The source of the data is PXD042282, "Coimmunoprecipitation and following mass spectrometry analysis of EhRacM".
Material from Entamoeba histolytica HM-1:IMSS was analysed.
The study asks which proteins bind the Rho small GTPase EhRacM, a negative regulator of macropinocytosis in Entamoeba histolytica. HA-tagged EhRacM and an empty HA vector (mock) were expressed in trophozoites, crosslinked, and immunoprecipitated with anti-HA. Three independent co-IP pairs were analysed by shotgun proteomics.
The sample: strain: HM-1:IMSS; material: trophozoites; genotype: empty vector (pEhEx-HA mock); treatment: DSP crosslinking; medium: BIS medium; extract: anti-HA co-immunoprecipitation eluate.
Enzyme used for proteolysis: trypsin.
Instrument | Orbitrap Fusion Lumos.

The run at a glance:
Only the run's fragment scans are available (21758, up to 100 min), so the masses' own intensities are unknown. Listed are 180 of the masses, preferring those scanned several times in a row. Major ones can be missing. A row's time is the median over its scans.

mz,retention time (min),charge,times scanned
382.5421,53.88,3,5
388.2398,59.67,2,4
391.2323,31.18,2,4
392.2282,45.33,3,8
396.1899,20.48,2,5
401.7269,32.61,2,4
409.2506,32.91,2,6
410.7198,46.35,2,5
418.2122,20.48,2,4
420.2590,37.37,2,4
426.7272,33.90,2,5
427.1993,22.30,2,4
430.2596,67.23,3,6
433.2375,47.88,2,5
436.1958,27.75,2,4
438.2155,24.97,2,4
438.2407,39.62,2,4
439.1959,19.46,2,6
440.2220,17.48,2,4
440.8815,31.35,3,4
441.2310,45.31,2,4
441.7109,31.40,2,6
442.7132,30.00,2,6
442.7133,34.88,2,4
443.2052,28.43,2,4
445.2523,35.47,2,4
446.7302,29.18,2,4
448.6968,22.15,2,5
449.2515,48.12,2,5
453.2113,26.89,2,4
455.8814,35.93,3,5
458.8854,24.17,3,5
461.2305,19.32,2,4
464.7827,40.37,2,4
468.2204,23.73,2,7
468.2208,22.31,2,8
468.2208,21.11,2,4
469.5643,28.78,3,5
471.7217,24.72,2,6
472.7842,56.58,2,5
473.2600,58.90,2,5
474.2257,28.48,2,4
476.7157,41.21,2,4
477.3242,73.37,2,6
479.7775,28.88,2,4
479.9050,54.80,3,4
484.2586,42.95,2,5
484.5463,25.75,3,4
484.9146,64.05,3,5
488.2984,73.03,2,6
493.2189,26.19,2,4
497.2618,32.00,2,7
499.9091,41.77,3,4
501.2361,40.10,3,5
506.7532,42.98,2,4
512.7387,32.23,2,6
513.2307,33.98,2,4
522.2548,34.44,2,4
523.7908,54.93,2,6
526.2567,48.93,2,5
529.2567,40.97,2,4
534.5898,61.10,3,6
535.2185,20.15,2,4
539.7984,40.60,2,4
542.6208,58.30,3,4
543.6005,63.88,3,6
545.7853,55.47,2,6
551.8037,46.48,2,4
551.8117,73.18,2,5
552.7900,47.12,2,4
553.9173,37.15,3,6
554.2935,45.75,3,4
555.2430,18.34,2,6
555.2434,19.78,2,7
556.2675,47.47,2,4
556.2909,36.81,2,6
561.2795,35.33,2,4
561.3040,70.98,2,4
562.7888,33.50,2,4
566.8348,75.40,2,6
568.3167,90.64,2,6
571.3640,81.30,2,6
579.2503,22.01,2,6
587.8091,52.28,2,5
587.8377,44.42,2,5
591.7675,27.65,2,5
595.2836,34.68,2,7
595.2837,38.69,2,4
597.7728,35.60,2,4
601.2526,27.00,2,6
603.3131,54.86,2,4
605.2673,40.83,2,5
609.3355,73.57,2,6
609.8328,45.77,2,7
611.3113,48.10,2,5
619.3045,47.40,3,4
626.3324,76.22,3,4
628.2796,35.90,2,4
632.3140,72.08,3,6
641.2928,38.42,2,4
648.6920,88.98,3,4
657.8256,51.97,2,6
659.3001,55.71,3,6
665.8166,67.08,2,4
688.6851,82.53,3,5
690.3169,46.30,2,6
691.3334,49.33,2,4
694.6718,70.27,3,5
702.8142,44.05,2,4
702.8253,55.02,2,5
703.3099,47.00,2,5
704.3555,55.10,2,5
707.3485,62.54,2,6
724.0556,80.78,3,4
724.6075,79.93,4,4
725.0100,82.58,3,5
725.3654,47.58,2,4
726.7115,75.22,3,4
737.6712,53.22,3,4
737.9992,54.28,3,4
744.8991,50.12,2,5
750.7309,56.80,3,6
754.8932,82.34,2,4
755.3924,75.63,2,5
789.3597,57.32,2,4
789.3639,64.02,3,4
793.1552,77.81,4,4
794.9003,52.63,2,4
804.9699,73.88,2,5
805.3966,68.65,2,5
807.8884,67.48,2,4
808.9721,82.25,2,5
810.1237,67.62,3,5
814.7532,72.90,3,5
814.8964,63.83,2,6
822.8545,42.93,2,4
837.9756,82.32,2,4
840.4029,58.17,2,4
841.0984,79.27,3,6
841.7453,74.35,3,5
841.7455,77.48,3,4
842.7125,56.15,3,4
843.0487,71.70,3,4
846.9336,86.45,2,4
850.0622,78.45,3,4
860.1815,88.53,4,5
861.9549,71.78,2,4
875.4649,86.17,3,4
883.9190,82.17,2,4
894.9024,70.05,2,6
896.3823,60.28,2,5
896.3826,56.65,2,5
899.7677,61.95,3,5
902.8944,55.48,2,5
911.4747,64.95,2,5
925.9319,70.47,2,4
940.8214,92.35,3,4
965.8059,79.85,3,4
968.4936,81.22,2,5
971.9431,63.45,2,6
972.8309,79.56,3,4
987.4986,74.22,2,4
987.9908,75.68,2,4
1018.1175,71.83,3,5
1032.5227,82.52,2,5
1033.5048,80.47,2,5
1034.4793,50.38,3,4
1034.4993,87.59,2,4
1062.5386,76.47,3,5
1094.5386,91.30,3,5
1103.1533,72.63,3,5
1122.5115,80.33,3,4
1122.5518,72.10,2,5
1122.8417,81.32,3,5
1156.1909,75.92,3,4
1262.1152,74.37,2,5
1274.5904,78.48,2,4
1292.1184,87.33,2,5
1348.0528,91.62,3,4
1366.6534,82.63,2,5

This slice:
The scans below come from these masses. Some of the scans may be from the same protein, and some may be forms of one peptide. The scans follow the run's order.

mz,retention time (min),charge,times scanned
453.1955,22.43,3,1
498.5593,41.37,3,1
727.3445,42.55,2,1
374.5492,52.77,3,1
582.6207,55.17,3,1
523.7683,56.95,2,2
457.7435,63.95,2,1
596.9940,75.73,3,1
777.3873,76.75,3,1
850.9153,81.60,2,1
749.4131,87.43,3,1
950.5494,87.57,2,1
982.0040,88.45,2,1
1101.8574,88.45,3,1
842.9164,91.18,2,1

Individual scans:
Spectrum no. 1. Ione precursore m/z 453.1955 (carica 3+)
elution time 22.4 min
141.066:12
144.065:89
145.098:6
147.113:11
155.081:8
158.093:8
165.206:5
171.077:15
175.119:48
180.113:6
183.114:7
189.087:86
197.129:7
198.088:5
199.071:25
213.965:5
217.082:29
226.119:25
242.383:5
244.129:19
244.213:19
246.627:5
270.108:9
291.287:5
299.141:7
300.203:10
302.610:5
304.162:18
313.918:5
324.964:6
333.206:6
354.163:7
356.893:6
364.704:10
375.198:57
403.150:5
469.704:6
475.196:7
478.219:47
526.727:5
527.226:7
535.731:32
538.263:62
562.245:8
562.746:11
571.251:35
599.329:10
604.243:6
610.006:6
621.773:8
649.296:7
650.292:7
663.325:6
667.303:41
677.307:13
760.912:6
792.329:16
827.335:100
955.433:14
Call: DTADKC(cam)EYAER [very high]
From: Uncharacterized protein (EHI_008090, C4LYE4)
Peak assignments: y1 175.119 | y2 304.162 | y3 375.198 | y4 538.263 | y5 667.303 | y6 827.335 | y7 955.433 | y7++ 478.219 | y8++ 535.731 | y9++ 571.251 | y10++ 621.773 | b2 217.082 | b4 403.150 | y1-NH3 158.093 | y5-H2O 649.296 | y7-NH3++ 469.704 | y8-H2O++ 526.727 | y9-H2O++ 562.245 | b2-H2O 199.071 | b3-H2O 270.108 | a2 189.087 | internal-DK 244.129 | internal-ADKC(cam) 475.196 | y9-H2O++ iso1 562.746

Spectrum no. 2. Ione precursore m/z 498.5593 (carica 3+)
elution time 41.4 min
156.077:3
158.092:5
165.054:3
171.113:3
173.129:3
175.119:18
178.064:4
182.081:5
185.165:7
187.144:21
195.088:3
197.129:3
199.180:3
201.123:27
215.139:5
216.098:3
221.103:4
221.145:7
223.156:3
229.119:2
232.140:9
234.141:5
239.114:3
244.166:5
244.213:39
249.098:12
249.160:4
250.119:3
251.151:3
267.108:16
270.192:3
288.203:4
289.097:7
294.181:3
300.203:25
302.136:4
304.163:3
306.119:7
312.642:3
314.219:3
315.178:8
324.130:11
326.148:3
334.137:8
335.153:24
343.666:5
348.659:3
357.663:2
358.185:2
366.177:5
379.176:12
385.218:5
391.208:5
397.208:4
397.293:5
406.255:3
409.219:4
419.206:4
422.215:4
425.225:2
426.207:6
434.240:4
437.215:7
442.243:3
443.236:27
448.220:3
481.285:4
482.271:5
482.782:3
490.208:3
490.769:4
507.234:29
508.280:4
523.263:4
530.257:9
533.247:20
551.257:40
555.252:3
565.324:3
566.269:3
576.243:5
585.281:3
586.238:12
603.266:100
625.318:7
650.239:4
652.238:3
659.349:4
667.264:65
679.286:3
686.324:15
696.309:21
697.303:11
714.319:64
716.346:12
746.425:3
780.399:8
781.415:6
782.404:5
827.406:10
Call: EHGLNYLC(cam)QM(ox)GR [very high]
From: Uncharacterized protein (EHI_008090, C4LYE4)
Peak assignments: y1 175.119 | y2 232.140 | y3 379.176 | y4 507.234 | y5 667.264 | y5++ 334.137 | b2 267.108 | b3 324.130 | b4 437.215 | b5 551.257 | b6 714.319 | b6++ 357.663 | b7 827.406 | y1-NH3 158.092 | y3-CH4SO 315.178 | y4-CH4SO 443.236 | y4-NH3 490.208 | y5-CH4SO 603.266 | y5-NH3 650.239 | y5-CH4SO++ 302.136 | y6-CH4SO 716.346 | b2-H2O 249.098 | b3-H2O 306.119 | b4-H2O 419.206 | b5-H2O 533.247 | b6-H2O 696.309 | b6-H2O++ 348.659 | a2 239.114 | a4 409.219 | a5 523.263 | a6 686.324 | internal-HGLN 422.215 | internal-GLNY 448.220

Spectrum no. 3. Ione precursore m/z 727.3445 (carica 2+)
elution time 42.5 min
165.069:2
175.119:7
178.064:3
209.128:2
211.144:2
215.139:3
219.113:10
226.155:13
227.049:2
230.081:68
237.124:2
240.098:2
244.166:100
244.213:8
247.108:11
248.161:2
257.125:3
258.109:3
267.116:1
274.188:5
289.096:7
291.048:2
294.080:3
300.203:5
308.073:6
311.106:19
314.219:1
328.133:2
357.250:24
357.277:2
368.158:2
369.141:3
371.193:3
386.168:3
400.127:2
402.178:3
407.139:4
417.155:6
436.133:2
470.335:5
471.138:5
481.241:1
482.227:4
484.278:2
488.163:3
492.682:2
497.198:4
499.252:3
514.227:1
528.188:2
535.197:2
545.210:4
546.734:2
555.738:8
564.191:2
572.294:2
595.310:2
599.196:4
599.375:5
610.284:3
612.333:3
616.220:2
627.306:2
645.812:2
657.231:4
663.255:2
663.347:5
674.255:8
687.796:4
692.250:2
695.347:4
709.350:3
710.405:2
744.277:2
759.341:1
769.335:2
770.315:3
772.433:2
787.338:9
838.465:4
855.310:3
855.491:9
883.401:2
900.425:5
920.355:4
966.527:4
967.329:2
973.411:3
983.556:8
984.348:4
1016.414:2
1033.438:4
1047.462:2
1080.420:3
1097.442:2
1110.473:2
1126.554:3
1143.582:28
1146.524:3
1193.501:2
Call: YM(ox)C(cam)QQQEILPK [very high]
From: Uncharacterized protein (EHI_161640, C4MBF5)
Peak assignments: y2 244.166 | y3 357.250 | y4 470.335 | y5 599.375 | y7 855.491 | y8 983.556 | y9 1143.582 | y9++ 572.294 | y10++ 645.812 | b2 311.106 | b3 471.138 | b4 599.196 | b6 855.310 | b7 984.348 | b8 1097.442 | y2-H2O 226.155 | y6-NH3 710.405 | y7-NH3 838.465 | y8-NH3 966.527 | y9-NH3 1126.554 | b2-CH4SO 247.108 | b3-CH4SO 407.139 | b4-CH4SO 535.197 | b5-CH4SO 663.255 | b7-CH4SO 920.355 | b7-NH3 967.329 | b8-CH4SO 1033.438 | b8-NH3 1080.420 | b9-CH4SO 1146.524 | b9-NH3 1193.501 | prec-CH4SO++ 695.347 | internal-LP 211.144 | internal-QE-H2O 240.098 | internal-QQ 257.125 | internal-QE 258.109 | internal-C(cam)Q 289.096 | internal-M(ox)C(cam) 308.073 | internal-QQE-H2O 368.158 | internal-QEI 371.193 | internal-QQE 386.168 | internal-C(cam)QQ 417.155 | internal-M(ox)C(cam)Q 436.133 | internal-QEIL 484.278 | internal-QQEI 499.252 | internal-QQQE 514.227 | internal-C(cam)QQQ 545.210 | internal-M(ox)C(cam)QQ 564.191

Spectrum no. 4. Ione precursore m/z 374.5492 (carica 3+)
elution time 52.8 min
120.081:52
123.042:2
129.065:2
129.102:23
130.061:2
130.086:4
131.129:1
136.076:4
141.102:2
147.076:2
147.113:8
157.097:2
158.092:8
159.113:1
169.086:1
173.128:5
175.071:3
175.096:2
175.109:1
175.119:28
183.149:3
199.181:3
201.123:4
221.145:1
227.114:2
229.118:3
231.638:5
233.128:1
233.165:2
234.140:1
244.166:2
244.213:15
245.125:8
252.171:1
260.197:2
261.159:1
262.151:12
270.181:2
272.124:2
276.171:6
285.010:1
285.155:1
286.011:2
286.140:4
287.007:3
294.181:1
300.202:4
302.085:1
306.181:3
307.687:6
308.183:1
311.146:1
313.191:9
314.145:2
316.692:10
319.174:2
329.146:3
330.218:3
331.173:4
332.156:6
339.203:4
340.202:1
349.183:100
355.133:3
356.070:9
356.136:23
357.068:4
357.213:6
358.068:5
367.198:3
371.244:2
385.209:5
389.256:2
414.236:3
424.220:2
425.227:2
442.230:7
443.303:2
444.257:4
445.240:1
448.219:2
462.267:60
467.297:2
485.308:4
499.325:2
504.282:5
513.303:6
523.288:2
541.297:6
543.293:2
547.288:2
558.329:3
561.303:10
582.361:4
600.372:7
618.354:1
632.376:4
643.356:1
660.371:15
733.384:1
Call: FKLDGVISSR [very high]
From: Uncharacterized protein (EHI_008090, C4LYE4)
Peak assignments: y1 175.119 | y2 262.151 | y3 349.183 | y3++ 175.096 | y4 462.267 | y4++ 231.638 | y6 618.354 | y7 733.384 | y7++ 367.198 | b2 276.171 | b3 389.256 | b4 504.282 | b5 561.303 | b6 660.371 | y1-NH3 158.092 | y2-NH3 245.125 | y3-H2O 331.173 | y3-NH3 332.156 | y4-H2O 444.257 | y4-NH3 445.240 | b3-H2O 371.244 | b5-H2O 543.293 | a6 632.376 | internal-GV-CO 129.102 | internal-SS-CO 147.076 | internal-GV 157.097 | internal-IS-CO 173.128 | internal-SS 175.071 | internal-IS 201.123 | internal-LD 229.118 | internal-GVI 270.181 | internal-DGV 272.124 | internal-LDG 286.140 | internal-KLD 357.213 | internal-LDGV 385.209 | internal-KLDG 414.236 | Imm-F 120.081

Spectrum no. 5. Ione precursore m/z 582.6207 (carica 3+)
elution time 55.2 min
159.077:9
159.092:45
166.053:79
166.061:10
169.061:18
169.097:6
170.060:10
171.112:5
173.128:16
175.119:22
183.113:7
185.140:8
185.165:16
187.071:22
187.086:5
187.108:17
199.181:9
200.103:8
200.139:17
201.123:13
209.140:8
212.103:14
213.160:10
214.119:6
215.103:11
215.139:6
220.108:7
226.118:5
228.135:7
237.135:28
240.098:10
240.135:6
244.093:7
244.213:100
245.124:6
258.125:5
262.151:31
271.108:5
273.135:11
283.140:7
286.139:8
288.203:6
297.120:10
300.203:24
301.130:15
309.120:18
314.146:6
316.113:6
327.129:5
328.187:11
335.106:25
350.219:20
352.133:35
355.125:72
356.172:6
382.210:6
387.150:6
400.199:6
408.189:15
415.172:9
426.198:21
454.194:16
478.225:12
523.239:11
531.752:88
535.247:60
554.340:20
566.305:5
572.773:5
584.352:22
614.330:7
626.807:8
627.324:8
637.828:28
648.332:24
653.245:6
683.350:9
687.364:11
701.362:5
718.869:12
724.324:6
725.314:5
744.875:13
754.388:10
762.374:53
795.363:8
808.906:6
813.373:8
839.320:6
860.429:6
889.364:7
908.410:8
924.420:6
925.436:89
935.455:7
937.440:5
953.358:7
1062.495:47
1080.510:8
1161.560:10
Call: EGADVLVHYNLGSESR [very high]
From: Uncharacterized protein (EHI_008090, C4LYE4)
Peak assignments: y1 175.119 | y2 262.151 | y4 478.225 | y5 535.247 | y6 648.332 | y7 762.374 | y8 925.436 | y9 1062.495 | y9++ 531.752 | y10 1161.560 | y11++ 637.828 | y12++ 687.364 | y13++ 744.875 | y15++ 808.906 | b2 187.071 | y2-NH3 245.124 | y8-NH3 908.410 | y9-NH3++ 523.239 | y10-NH3++ 572.773 | b2-H2O 169.061 | b3-H2O 240.098 | b4-H2O 355.125 | b5-H2O 454.194 | b10-H2O 1080.510 | a2 159.077 | internal-LG 171.112 | internal-VL-CO 185.165 | internal-DV-CO 187.108 | internal-NL-CO 200.139 | internal-VH-CO 209.140 | internal-VL 213.160 | internal-DV 215.103 | internal-NL 228.135 | internal-VH 237.135 | internal-GAD 244.093 | internal-HY-CO 273.135 | internal-ADV 286.139 | internal-HY 301.130 | internal-DVL 328.187 | internal-LVH 350.219 | internal-VHY 400.199 | internal-HYN 415.172

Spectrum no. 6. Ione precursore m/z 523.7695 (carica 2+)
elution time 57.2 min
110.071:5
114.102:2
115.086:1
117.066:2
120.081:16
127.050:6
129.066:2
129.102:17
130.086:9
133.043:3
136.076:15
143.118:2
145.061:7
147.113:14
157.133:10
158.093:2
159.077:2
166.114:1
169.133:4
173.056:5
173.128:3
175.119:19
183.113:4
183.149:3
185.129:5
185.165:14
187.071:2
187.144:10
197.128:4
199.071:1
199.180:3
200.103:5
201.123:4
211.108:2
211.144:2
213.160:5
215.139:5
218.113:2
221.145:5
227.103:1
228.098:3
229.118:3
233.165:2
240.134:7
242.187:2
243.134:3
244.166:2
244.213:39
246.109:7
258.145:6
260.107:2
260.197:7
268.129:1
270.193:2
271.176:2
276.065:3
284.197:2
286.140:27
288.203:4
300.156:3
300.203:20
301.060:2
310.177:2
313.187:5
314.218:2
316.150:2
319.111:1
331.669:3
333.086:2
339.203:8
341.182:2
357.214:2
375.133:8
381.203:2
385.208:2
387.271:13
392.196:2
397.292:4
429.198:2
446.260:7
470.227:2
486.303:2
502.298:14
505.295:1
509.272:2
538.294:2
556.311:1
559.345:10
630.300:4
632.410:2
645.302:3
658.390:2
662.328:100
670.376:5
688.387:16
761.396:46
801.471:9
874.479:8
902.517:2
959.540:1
Call: GDLVC(cam)DVIR [very high]
From: Uncharacterized protein (EHI_008090, C4LYE4)
Peak assignments: y1 175.119 | y2 288.203 | y3 387.271 | y4 502.298 | y5 662.328 | y5++ 331.669 | y6 761.396 | y6++ 381.203 | y7 874.479 | b2 173.056 | b3 286.140 | b4 385.208 | y1-NH3 158.093 | y2-H2O 270.193 | y2-NH3 271.176 | y5-NH3 645.302 | b3-H2O 268.129 | a2 145.061 | a3 258.145 | a4 357.214 | internal-VC(cam)D 375.133 | Imm-C(cam) 133.043

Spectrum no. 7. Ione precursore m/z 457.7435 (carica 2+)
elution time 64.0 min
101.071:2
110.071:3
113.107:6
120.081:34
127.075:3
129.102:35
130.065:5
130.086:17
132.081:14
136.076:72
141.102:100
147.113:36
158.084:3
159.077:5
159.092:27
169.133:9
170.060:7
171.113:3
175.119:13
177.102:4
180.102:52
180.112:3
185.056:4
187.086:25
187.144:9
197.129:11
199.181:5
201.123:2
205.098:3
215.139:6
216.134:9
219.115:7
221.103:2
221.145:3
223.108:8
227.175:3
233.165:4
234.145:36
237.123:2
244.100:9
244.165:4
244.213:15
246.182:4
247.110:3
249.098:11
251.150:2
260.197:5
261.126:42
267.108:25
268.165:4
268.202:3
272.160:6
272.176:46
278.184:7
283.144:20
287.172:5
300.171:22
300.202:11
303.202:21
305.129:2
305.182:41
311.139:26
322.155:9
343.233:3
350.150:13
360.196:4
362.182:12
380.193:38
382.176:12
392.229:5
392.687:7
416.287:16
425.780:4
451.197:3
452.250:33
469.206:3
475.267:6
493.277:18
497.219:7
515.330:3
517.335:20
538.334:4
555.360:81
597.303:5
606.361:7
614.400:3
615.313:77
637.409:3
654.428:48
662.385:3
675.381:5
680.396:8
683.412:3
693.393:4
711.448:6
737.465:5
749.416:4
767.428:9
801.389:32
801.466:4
Call: LWYFASK [very high]
From: Uncharacterized protein (EHI_008090, C4LYE4)
Peak assignments: y1 147.113 | y2 234.145 | y3 305.182 | y4 452.250 | y5 615.313 | y6 801.389 | b2 300.171 | y1-H2O 129.102 | y1-NH3 130.086 | y2-H2O 216.134 | y3-H2O 287.172 | y5-H2O 597.303 | y6-NH3++ 392.687 | a2 272.176 | internal-YFA 382.176 | internal-YFAS 469.206 | internal-WYF 497.219 | Imm-F 120.081 | Imm-Y 136.076 | Imm-W 159.092
Apparently also in the isolation window: EHILLSYTLGVK [z=3] - y2 246.182 | b2 267.108 | y3 303.202 | b3 380.193 | y4 416.287 | b4 493.277 | y5 517.335 | b5 606.361 | y6 680.396 | b6 693.393 | y7 767.428

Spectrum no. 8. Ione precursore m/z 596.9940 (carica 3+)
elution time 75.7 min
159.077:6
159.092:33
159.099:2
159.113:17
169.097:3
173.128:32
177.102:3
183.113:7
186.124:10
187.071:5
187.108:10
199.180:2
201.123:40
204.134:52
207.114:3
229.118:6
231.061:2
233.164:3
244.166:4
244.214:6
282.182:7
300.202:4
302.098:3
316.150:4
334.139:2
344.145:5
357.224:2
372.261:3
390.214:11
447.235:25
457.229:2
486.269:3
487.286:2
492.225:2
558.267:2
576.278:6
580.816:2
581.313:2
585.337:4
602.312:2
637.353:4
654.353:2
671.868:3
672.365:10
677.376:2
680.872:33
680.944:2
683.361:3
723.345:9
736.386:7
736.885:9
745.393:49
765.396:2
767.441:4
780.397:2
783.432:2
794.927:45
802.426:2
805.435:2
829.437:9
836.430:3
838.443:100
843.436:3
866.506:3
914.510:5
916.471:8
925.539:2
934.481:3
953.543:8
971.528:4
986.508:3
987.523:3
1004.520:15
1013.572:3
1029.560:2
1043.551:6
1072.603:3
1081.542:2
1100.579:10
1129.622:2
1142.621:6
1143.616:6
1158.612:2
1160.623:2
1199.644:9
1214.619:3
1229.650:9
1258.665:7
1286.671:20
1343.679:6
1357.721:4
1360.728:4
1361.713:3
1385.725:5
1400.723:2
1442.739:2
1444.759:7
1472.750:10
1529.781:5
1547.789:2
Call: ISVESLRPALFEGWGK [very high]
From: Uncharacterized protein (EHI_008090, C4LYE4)
Peak assignments: y2 204.134 | y3 390.214 | y4 447.235 | y5 576.278 | y6 723.345 | y7 836.430 | y9 1004.520 | y10 1160.623 | y10++ 580.816 | y11++ 637.353 | y12 1360.728 | y12++ 680.872 | y13++ 745.393 | y14++ 794.927 | y15++ 838.443 | b2 201.123 | b9 953.543 | b12++ 671.868 | y2-H2O 186.124 | y2-NH3 187.108 | y5-H2O 558.267 | y9-H2O 986.508 | y10-H2O 1142.621 | y12-NH3++ 672.365 | y13-NH3 1472.750 | y13-H2O++ 736.386 | y13-NH3++ 736.885 | y15-H2O++ 829.437 | b2-H2O 183.113 | b3-H2O 282.182 | b7-H2O 767.441 | a2 173.128 | internal-EG-CO 159.077 | internal-PA 169.097 | internal-EG 187.071 | internal-VE 229.118 | internal-SVE 316.150 | internal-FEG 334.139 | internal-SLR 357.224 | internal-ESLR 486.269 | Imm-W 159.092 | y10++ iso1 581.313 | y10-H2O iso1 1143.616

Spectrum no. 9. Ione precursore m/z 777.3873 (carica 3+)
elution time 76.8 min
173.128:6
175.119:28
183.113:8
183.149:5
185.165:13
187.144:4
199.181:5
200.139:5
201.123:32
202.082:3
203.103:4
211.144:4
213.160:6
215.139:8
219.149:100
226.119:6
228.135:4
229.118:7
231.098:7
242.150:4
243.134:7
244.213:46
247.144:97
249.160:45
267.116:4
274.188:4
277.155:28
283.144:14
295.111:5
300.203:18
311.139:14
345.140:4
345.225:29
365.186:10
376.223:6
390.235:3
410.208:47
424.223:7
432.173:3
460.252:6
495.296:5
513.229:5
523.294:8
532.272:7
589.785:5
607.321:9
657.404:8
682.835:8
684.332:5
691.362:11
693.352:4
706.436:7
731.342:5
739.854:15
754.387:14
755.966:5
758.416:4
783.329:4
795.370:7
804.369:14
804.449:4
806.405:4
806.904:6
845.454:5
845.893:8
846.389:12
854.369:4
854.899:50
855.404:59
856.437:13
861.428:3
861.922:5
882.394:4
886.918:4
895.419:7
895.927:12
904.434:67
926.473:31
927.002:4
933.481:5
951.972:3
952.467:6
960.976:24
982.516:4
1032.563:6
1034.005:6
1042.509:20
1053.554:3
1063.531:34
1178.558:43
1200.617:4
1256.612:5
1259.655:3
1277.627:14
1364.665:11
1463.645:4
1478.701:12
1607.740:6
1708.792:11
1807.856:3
Call: VFYIVTENSVDHATFFDAVR [very high]
From: Uncharacterized protein (EHI_008090, C4LYE4)
Peak assignments: y1 175.119 | y2 274.188 | y3 345.225 | y4 460.252 | y5 607.321 | y6 754.387 | y8 926.473 | y9 1063.531 | y9++ 532.272 | y10 1178.558 | y10++ 589.785 | y11 1277.627 | y12 1364.665 | y12++ 682.835 | y13 1478.701 | y13++ 739.854 | y14 1607.740 | y14++ 804.369 | y15 1708.792 | y15++ 854.899 | y16 1807.856 | y16++ 904.434 | y17++ 960.976 | y18++ 1042.509 | b2 247.144 | b3 410.208 | b4 523.294 | y13-NH3++ 731.342 | y14-H2O++ 795.370 | y15-H2O++ 845.893 | y15-NH3++ 846.389 | y16-NH3++ 895.927 | y17-H2O++ 951.972 | y17-NH3++ 952.467 | a2 219.149 | a4 495.296 | internal-VT-CO 173.128 | internal-VT-H2O 183.113 | internal-IV-CO 185.165 | internal-VT 201.123 | internal-NS 202.082 | internal-TE-CO 203.103 | internal-IV 213.160 | internal-TE 231.098 | internal-YI-CO 249.160 | internal-YI 277.155 | internal-FY-CO 283.144 | internal-FY 311.139 | internal-TEN 345.140 | internal-YIV 376.223 | internal-FYI 424.223 | internal-TENS 432.173 | y15++ iso1 855.404

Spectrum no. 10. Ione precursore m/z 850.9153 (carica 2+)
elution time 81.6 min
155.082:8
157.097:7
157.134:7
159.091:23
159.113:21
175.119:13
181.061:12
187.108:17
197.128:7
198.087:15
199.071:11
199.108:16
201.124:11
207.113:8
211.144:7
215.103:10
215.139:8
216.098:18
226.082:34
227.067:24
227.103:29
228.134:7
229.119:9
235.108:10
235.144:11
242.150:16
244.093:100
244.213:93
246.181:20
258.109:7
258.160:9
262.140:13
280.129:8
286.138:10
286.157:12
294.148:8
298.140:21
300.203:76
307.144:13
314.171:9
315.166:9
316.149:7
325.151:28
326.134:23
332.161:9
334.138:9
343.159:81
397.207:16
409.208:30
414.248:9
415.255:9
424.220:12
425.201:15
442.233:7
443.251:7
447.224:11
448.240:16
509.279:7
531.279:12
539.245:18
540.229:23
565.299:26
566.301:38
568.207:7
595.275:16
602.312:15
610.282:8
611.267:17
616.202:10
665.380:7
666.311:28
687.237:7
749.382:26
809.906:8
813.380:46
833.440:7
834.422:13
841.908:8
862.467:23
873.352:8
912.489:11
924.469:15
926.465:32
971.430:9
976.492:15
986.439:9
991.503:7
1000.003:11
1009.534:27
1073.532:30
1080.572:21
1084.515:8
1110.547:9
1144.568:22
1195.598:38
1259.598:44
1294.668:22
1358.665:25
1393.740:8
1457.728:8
Call: QDVVDAFLFAM(ox)SDVK [very high]
From: Uncharacterized protein (EHI_008090, C4LYE4)
Peak assignments: y2 246.181 | y4 448.240 | y5 595.275 | y6 666.311 | y7 813.380 | y8 926.465 | y9 1073.532 | y10 1144.568 | y11 1259.598 | y12 1358.665 | y13 1457.728 | b2 244.093 | b3 343.159 | b4 442.233 | y5-CH4SO 531.279 | y6-CH4SO 602.312 | y7-CH4SO 749.382 | y8-CH4SO 862.467 | y9-CH4SO 1009.534 | y10-CH4SO 1080.572 | y11-CH4SO 1195.598 | y12-CH4SO 1294.668 | y13-CH4SO 1393.740 | b2-H2O 226.082 | b2-NH3 227.067 | b3-H2O 325.151 | b3-NH3 326.134 | b4-H2O 424.220 | b4-NH3 425.201 | b5-H2O 539.245 | b5-NH3 540.229 | b6-H2O 610.282 | b6-NH3 611.267 | a2 216.098 | a3 315.166 | prec-H2O++ 841.908 | internal-VDA 286.138 | internal-DVV 314.171 | internal-DAF 334.138 | internal-DAFL 447.224

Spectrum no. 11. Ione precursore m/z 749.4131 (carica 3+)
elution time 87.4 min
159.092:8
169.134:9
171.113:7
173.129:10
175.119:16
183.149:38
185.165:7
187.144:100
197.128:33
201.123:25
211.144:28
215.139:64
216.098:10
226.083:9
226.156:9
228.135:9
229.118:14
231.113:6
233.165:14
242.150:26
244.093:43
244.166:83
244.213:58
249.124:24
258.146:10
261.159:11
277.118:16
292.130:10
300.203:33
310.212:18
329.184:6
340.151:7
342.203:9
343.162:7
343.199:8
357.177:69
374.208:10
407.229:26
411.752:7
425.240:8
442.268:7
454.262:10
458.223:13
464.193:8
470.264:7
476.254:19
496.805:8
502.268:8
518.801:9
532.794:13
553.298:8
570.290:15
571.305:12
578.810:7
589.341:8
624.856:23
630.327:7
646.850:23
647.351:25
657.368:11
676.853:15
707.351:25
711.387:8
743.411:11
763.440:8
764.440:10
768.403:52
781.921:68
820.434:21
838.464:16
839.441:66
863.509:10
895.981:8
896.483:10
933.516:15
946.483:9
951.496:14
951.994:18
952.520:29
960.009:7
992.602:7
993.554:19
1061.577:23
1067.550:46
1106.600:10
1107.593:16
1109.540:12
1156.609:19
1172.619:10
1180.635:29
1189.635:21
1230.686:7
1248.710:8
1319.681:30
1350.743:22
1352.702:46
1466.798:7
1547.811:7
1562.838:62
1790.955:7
Call: ITIQDLPIYQQLLHYYPK [very high]
From: Uncharacterized protein (EHI_161640, C4MBF5)
Peak assignments: y2 244.166 | y3 407.229 | y4 570.290 | y5 707.351 | y6 820.434 | y7 933.516 | y8 1061.577 | y9 1189.635 | y10 1352.702 | y10++ 676.853 | y12 1562.838 | y12++ 781.921 | y13++ 838.464 | y14 1790.955 | y14++ 895.981 | y15++ 960.009 | b2 215.139 | b5 571.305 | y2-H2O 226.156 | y9-NH3 1172.619 | y15-NH3++ 951.496 | b2-H2O 197.128 | b3-H2O 310.212 | b5-H2O 553.298 | b7-H2O 763.440 | a2 187.144 | prec-H2O+++ 743.411 | internal-TIQ 343.199 | internal-IQD 357.177 | internal-PIY 374.208 | internal-TIQD 458.223 | internal-HYY 464.193 | internal-IQDL 470.264 | internal-PIYQ 502.268 | internal-PIYQQ 630.327 | y14++ iso1 896.483 | y15-NH3++ iso1 951.994

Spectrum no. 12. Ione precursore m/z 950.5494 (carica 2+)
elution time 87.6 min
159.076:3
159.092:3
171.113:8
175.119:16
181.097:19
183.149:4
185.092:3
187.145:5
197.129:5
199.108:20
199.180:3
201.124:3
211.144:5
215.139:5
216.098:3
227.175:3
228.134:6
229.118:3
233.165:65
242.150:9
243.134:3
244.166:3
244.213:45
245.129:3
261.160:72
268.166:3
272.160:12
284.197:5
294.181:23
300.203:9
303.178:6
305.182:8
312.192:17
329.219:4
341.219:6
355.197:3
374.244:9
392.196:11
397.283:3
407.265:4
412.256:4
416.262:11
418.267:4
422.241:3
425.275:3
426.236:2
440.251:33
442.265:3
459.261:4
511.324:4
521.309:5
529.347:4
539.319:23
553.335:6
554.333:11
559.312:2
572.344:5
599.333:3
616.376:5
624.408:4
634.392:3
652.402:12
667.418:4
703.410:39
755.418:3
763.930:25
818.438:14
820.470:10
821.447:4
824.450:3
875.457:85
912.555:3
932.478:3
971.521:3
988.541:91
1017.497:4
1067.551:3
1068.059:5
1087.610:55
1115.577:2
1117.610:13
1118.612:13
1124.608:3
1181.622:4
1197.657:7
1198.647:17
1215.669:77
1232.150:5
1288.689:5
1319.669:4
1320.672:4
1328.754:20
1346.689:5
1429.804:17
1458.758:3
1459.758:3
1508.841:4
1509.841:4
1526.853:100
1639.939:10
Call: FILPTIQVLGDSSILQR [very high]
From: Uncharacterized protein (EHI_161640, C4MBF5)
Peak assignments: y1 175.119 | y2 303.178 | y3 416.262 | y4 529.347 | y5 616.376 | y6 703.410 | y7 818.438 | y8 875.457 | y9 988.541 | y10 1087.610 | y11 1215.669 | y12 1328.754 | y13 1429.804 | y14 1526.853 | y14++ 763.930 | y15 1639.939 | y15++ 820.470 | b2 261.160 | b3 374.244 | b5 572.344 | b8 912.555 | y9-NH3 971.521 | y11-H2O 1197.657 | y11-NH3 1198.647 | y11-H2O++ 599.333 | y14-H2O 1508.841 | y14-NH3++ 755.418 | b5-H2O 554.333 | b6-H2O 667.418 | a2 233.165 | internal-LG 171.113 | internal-PT-H2O 181.097 | internal-LP-CO 183.149 | internal-TI-CO 187.145 | internal-TI-H2O 197.129 | internal-PT 199.108 | internal-IL-CO 199.180 | internal-SI 201.124 | internal-LP 211.144 | internal-TI 215.139 | internal-IL 227.175 | internal-QV 228.134 | internal-IQ 242.150 | internal-LPT-H2O 294.181 | internal-LPT 312.192 | internal-IQV 341.219 | internal-ILPT 425.275 | internal-PTIQ 440.251 | internal-TIQV 442.265 | internal-PTIQV 539.319 | internal-PTIQVL 652.402 | y14-H2O iso1 1509.841

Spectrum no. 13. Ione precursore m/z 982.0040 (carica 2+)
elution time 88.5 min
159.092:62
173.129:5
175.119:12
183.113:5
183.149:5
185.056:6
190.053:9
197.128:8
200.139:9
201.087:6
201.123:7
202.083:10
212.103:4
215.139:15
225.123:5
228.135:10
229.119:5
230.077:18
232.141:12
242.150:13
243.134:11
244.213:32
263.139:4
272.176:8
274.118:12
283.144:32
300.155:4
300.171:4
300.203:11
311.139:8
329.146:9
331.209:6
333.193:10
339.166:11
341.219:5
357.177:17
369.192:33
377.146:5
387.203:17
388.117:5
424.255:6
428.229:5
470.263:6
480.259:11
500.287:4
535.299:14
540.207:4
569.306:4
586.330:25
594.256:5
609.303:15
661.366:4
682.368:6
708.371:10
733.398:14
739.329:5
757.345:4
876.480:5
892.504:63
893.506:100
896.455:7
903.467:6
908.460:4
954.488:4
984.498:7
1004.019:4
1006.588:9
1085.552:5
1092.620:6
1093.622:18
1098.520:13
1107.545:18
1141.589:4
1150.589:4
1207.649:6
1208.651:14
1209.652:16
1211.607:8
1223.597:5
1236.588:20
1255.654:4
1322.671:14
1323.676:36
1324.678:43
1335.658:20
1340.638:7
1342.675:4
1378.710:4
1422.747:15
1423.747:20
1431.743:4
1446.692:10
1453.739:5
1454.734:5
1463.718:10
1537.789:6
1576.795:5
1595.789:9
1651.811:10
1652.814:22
Call: ISWLQVEGENVVEFWK [very high]
From: Uncharacterized protein (EHI_008090, C4LYE4)
Peak assignments: y2 333.193 | y3 480.259 | y4 609.303 | y5 708.371 | y9 1107.545 | y10 1236.588 | y11 1335.658 | y12 1463.718 | y13 1576.795 | b2 201.123 | b3 387.203 | b4 500.287 | y7-H2O 903.467 | y12-NH3 1446.692 | b2-H2O 183.113 | b3-H2O 369.192 | b8-NH3 896.455 | a2 173.129 | internal-QVE-H2O 339.166 | internal-LQV 341.219 | internal-QVE 357.177 | internal-WLQ 428.229 | internal-LQVE 470.263 | Imm-W 159.092

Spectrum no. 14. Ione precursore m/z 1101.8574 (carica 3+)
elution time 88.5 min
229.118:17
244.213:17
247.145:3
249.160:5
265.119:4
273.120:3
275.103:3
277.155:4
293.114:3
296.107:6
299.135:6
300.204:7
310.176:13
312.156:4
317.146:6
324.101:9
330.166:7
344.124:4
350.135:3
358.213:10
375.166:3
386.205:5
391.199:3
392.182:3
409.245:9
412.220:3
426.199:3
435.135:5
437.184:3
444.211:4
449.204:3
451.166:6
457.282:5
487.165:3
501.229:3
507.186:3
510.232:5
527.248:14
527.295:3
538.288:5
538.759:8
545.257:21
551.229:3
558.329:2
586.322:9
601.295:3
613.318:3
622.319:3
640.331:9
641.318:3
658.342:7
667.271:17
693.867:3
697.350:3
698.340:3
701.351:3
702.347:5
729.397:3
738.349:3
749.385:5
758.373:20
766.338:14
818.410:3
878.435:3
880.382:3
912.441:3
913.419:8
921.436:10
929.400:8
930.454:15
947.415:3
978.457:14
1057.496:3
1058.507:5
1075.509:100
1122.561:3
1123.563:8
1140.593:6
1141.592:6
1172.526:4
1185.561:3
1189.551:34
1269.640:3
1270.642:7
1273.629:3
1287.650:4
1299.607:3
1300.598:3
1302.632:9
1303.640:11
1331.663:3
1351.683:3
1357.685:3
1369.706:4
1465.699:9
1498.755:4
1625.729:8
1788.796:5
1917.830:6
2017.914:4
Call: DITNTLGNTPLFVEYC(cam)YLNPGYGYEVYK [very high]
From: Uncharacterized protein (EHI_008090, C4LYE4)
Peak assignments: y2 310.176 | y3 409.245 | y4 538.288 | y5 701.351 | y6 758.373 | y7 921.436 | y8 978.457 | y9 1075.509 | y10 1189.551 | y11 1302.632 | y12 1465.699 | y13 1625.729 | y14 1788.796 | y15 1917.830 | b2 229.118 | b3 330.166 | b4 444.211 | b5 545.257 | b6 658.342 | b9 930.454 | b11 1140.593 | b12 1287.650 | y9-H2O 1057.496 | y10-NH3 1172.526 | b3-H2O 312.156 | b4-H2O 426.199 | b5-H2O 527.248 | b6-H2O 640.331 | b6-NH3 641.318 | b7-H2O 697.350 | b7-NH3 698.340 | b9-H2O 912.441 | b9-NH3 913.419 | b11-NH3 1123.563 | b12-H2O 1269.640 | b12-NH3 1270.642 | b13-NH3 1369.706 | b14-NH3 1498.755 | internal-FV 247.145 | internal-YL-CO 249.160 | internal-EY-CO 265.119 | internal-GNT 273.120 | internal-EY-H2O 275.103 | internal-YL 277.155 | internal-EY 293.114 | internal-YC(cam)-CO 296.107 | internal-TNT-H2O 299.135 | internal-TNT 317.146 | internal-YC(cam) 324.101 | internal-GYE 350.135 | internal-PLF 358.213 | internal-PGYG 375.166 | internal-NTLG 386.205 | internal-YLN 391.199 | internal-VEY 392.182 | internal-C(cam)YL 437.184 | internal-GYEV 449.204 | internal-PLFV 457.282 | internal-YC(cam)Y 487.165 | internal-C(cam)YLN 551.229 | internal-PLFVE 586.322 | internal-PGYGYE 667.271 | internal-PLFVEY 749.385 | b11 iso1 1141.592 | y11 iso1 1303.640

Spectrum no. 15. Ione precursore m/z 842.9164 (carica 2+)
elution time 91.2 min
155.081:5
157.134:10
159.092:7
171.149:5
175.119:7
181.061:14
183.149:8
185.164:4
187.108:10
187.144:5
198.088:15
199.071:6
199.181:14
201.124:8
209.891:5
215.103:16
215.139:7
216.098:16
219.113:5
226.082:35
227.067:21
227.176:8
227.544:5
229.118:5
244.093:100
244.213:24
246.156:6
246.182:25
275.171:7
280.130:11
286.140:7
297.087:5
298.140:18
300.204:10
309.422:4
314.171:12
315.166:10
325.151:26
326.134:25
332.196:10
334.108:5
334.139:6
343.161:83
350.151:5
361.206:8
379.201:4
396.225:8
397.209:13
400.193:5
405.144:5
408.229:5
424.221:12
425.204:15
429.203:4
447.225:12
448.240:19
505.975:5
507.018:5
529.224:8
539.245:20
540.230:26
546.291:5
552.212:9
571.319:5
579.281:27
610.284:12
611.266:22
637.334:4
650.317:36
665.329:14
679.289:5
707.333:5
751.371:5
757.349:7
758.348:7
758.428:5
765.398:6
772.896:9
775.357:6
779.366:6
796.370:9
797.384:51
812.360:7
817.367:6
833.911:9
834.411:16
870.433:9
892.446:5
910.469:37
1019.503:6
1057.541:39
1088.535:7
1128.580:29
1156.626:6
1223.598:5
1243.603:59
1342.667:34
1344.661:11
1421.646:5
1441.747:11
Relative to scan 10, this peptide measures about 16.00 Da lighter. Recurring here: scan 10's b2, b3, y2 and y4. Moved by the same mass: scan 10's y5 to 579.281, y6 to 650.317, y7 to 797.384, y8 to 910.469, y9 to 1057.541.
Call: QDVVDAFLFAMSDVK [very high]
From: Uncharacterized protein (EHI_008090, C4LYE4)
Peak assignments: y2 246.182 | y3 361.206 | y4 448.240 | y5 579.281 | y6 650.317 | y7 797.384 | y8 910.469 | y9 1057.541 | y10 1128.580 | y11 1243.603 | y12 1342.667 | y13 1441.747 | b2 244.093 | b3 343.161 | b7 775.357 | y7-H2O 779.366 | y8-NH3++ 447.225 | b2-H2O 226.082 | b2-NH3 227.067 | b3-H2O 325.151 | b3-NH3 326.134 | b4-H2O 424.221 | b4-NH3 425.204 | b5-H2O 539.245 | b5-NH3 540.230 | b6-H2O 610.284 | b6-NH3 611.266 | b7-H2O 757.349 | b8-H2O 870.433 | b10-H2O 1088.535 | b13-H2O 1421.646 | a2 216.098 | a3 315.166 | prec-H2O++ 833.911 | prec-NH3++ 834.411 | internal-DV-CO 187.108 | internal-DV 215.103 | internal-AF 219.113 | internal-VDA 286.140 | internal-DVV 314.171 | internal-AFL 332.196 | internal-MSD 334.108 | internal-DAF 334.139 | internal-FAM 350.151 | internal-AMSD 405.144 | internal-FLF 408.229

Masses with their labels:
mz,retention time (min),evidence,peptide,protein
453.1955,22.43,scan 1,DTADKC(cam)EYAER,Uncharacterized protein (C4LYE4)
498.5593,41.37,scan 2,EHGLNYLC(cam)QM(ox)GR,Uncharacterized protein (C4LYE4)
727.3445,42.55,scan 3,YM(ox)C(cam)QQQEILPK,Uncharacterized protein (C4MBF5)
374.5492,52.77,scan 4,FKLDGVISSR,Uncharacterized protein (C4LYE4)
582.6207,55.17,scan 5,EGADVLVHYNLGSESR,Uncharacterized protein (C4LYE4)
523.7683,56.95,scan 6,GDLVC(cam)DVIR,Uncharacterized protein (C4LYE4)
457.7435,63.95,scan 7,LWYFASK,Uncharacterized protein (C4LYE4)
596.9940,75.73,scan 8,ISVESLRPALFEGWGK,Uncharacterized protein (C4LYE4)
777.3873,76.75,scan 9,VFYIVTENSVDHATFFDAVR,Uncharacterized protein (C4LYE4)
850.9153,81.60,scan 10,QDVVDAFLFAM(ox)SDVK,Uncharacterized protein (C4LYE4)
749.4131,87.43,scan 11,ITIQDLPIYQQLLHYYPK,Uncharacterized protein (C4MBF5)
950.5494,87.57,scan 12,FILPTIQVLGDSSILQR,Uncharacterized protein (C4MBF5)
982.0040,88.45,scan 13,ISWLQVEGENVVEFWK,Uncharacterized protein (C4LYE4)
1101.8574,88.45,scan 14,DITNTLGNTPLFVEYC(cam)YLNPGYGYEVYK,Uncharacterized protein (C4LYE4)
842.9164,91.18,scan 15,QDVVDAFLFAMSDVK,Uncharacterized protein (C4LYE4)

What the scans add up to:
- Scans 1, 2, 4, 5, 6, 7, 8, 9, 10, 13, 14 and 15: 11 peptides of Uncharacterized protein (EHI_008090, C4LYE4). These scans cover residues 7-22, 43-49, 89-108, 189-204, 299-318, 325-336, 350-359, 416-430 and 439-482 of its 482 residues.
- Scans 3, 11 and 12: 3 peptides of Uncharacterized protein (EHI_161640, C4MBF5). These scans cover residues 48-58 and 133-167 of its 342 residues.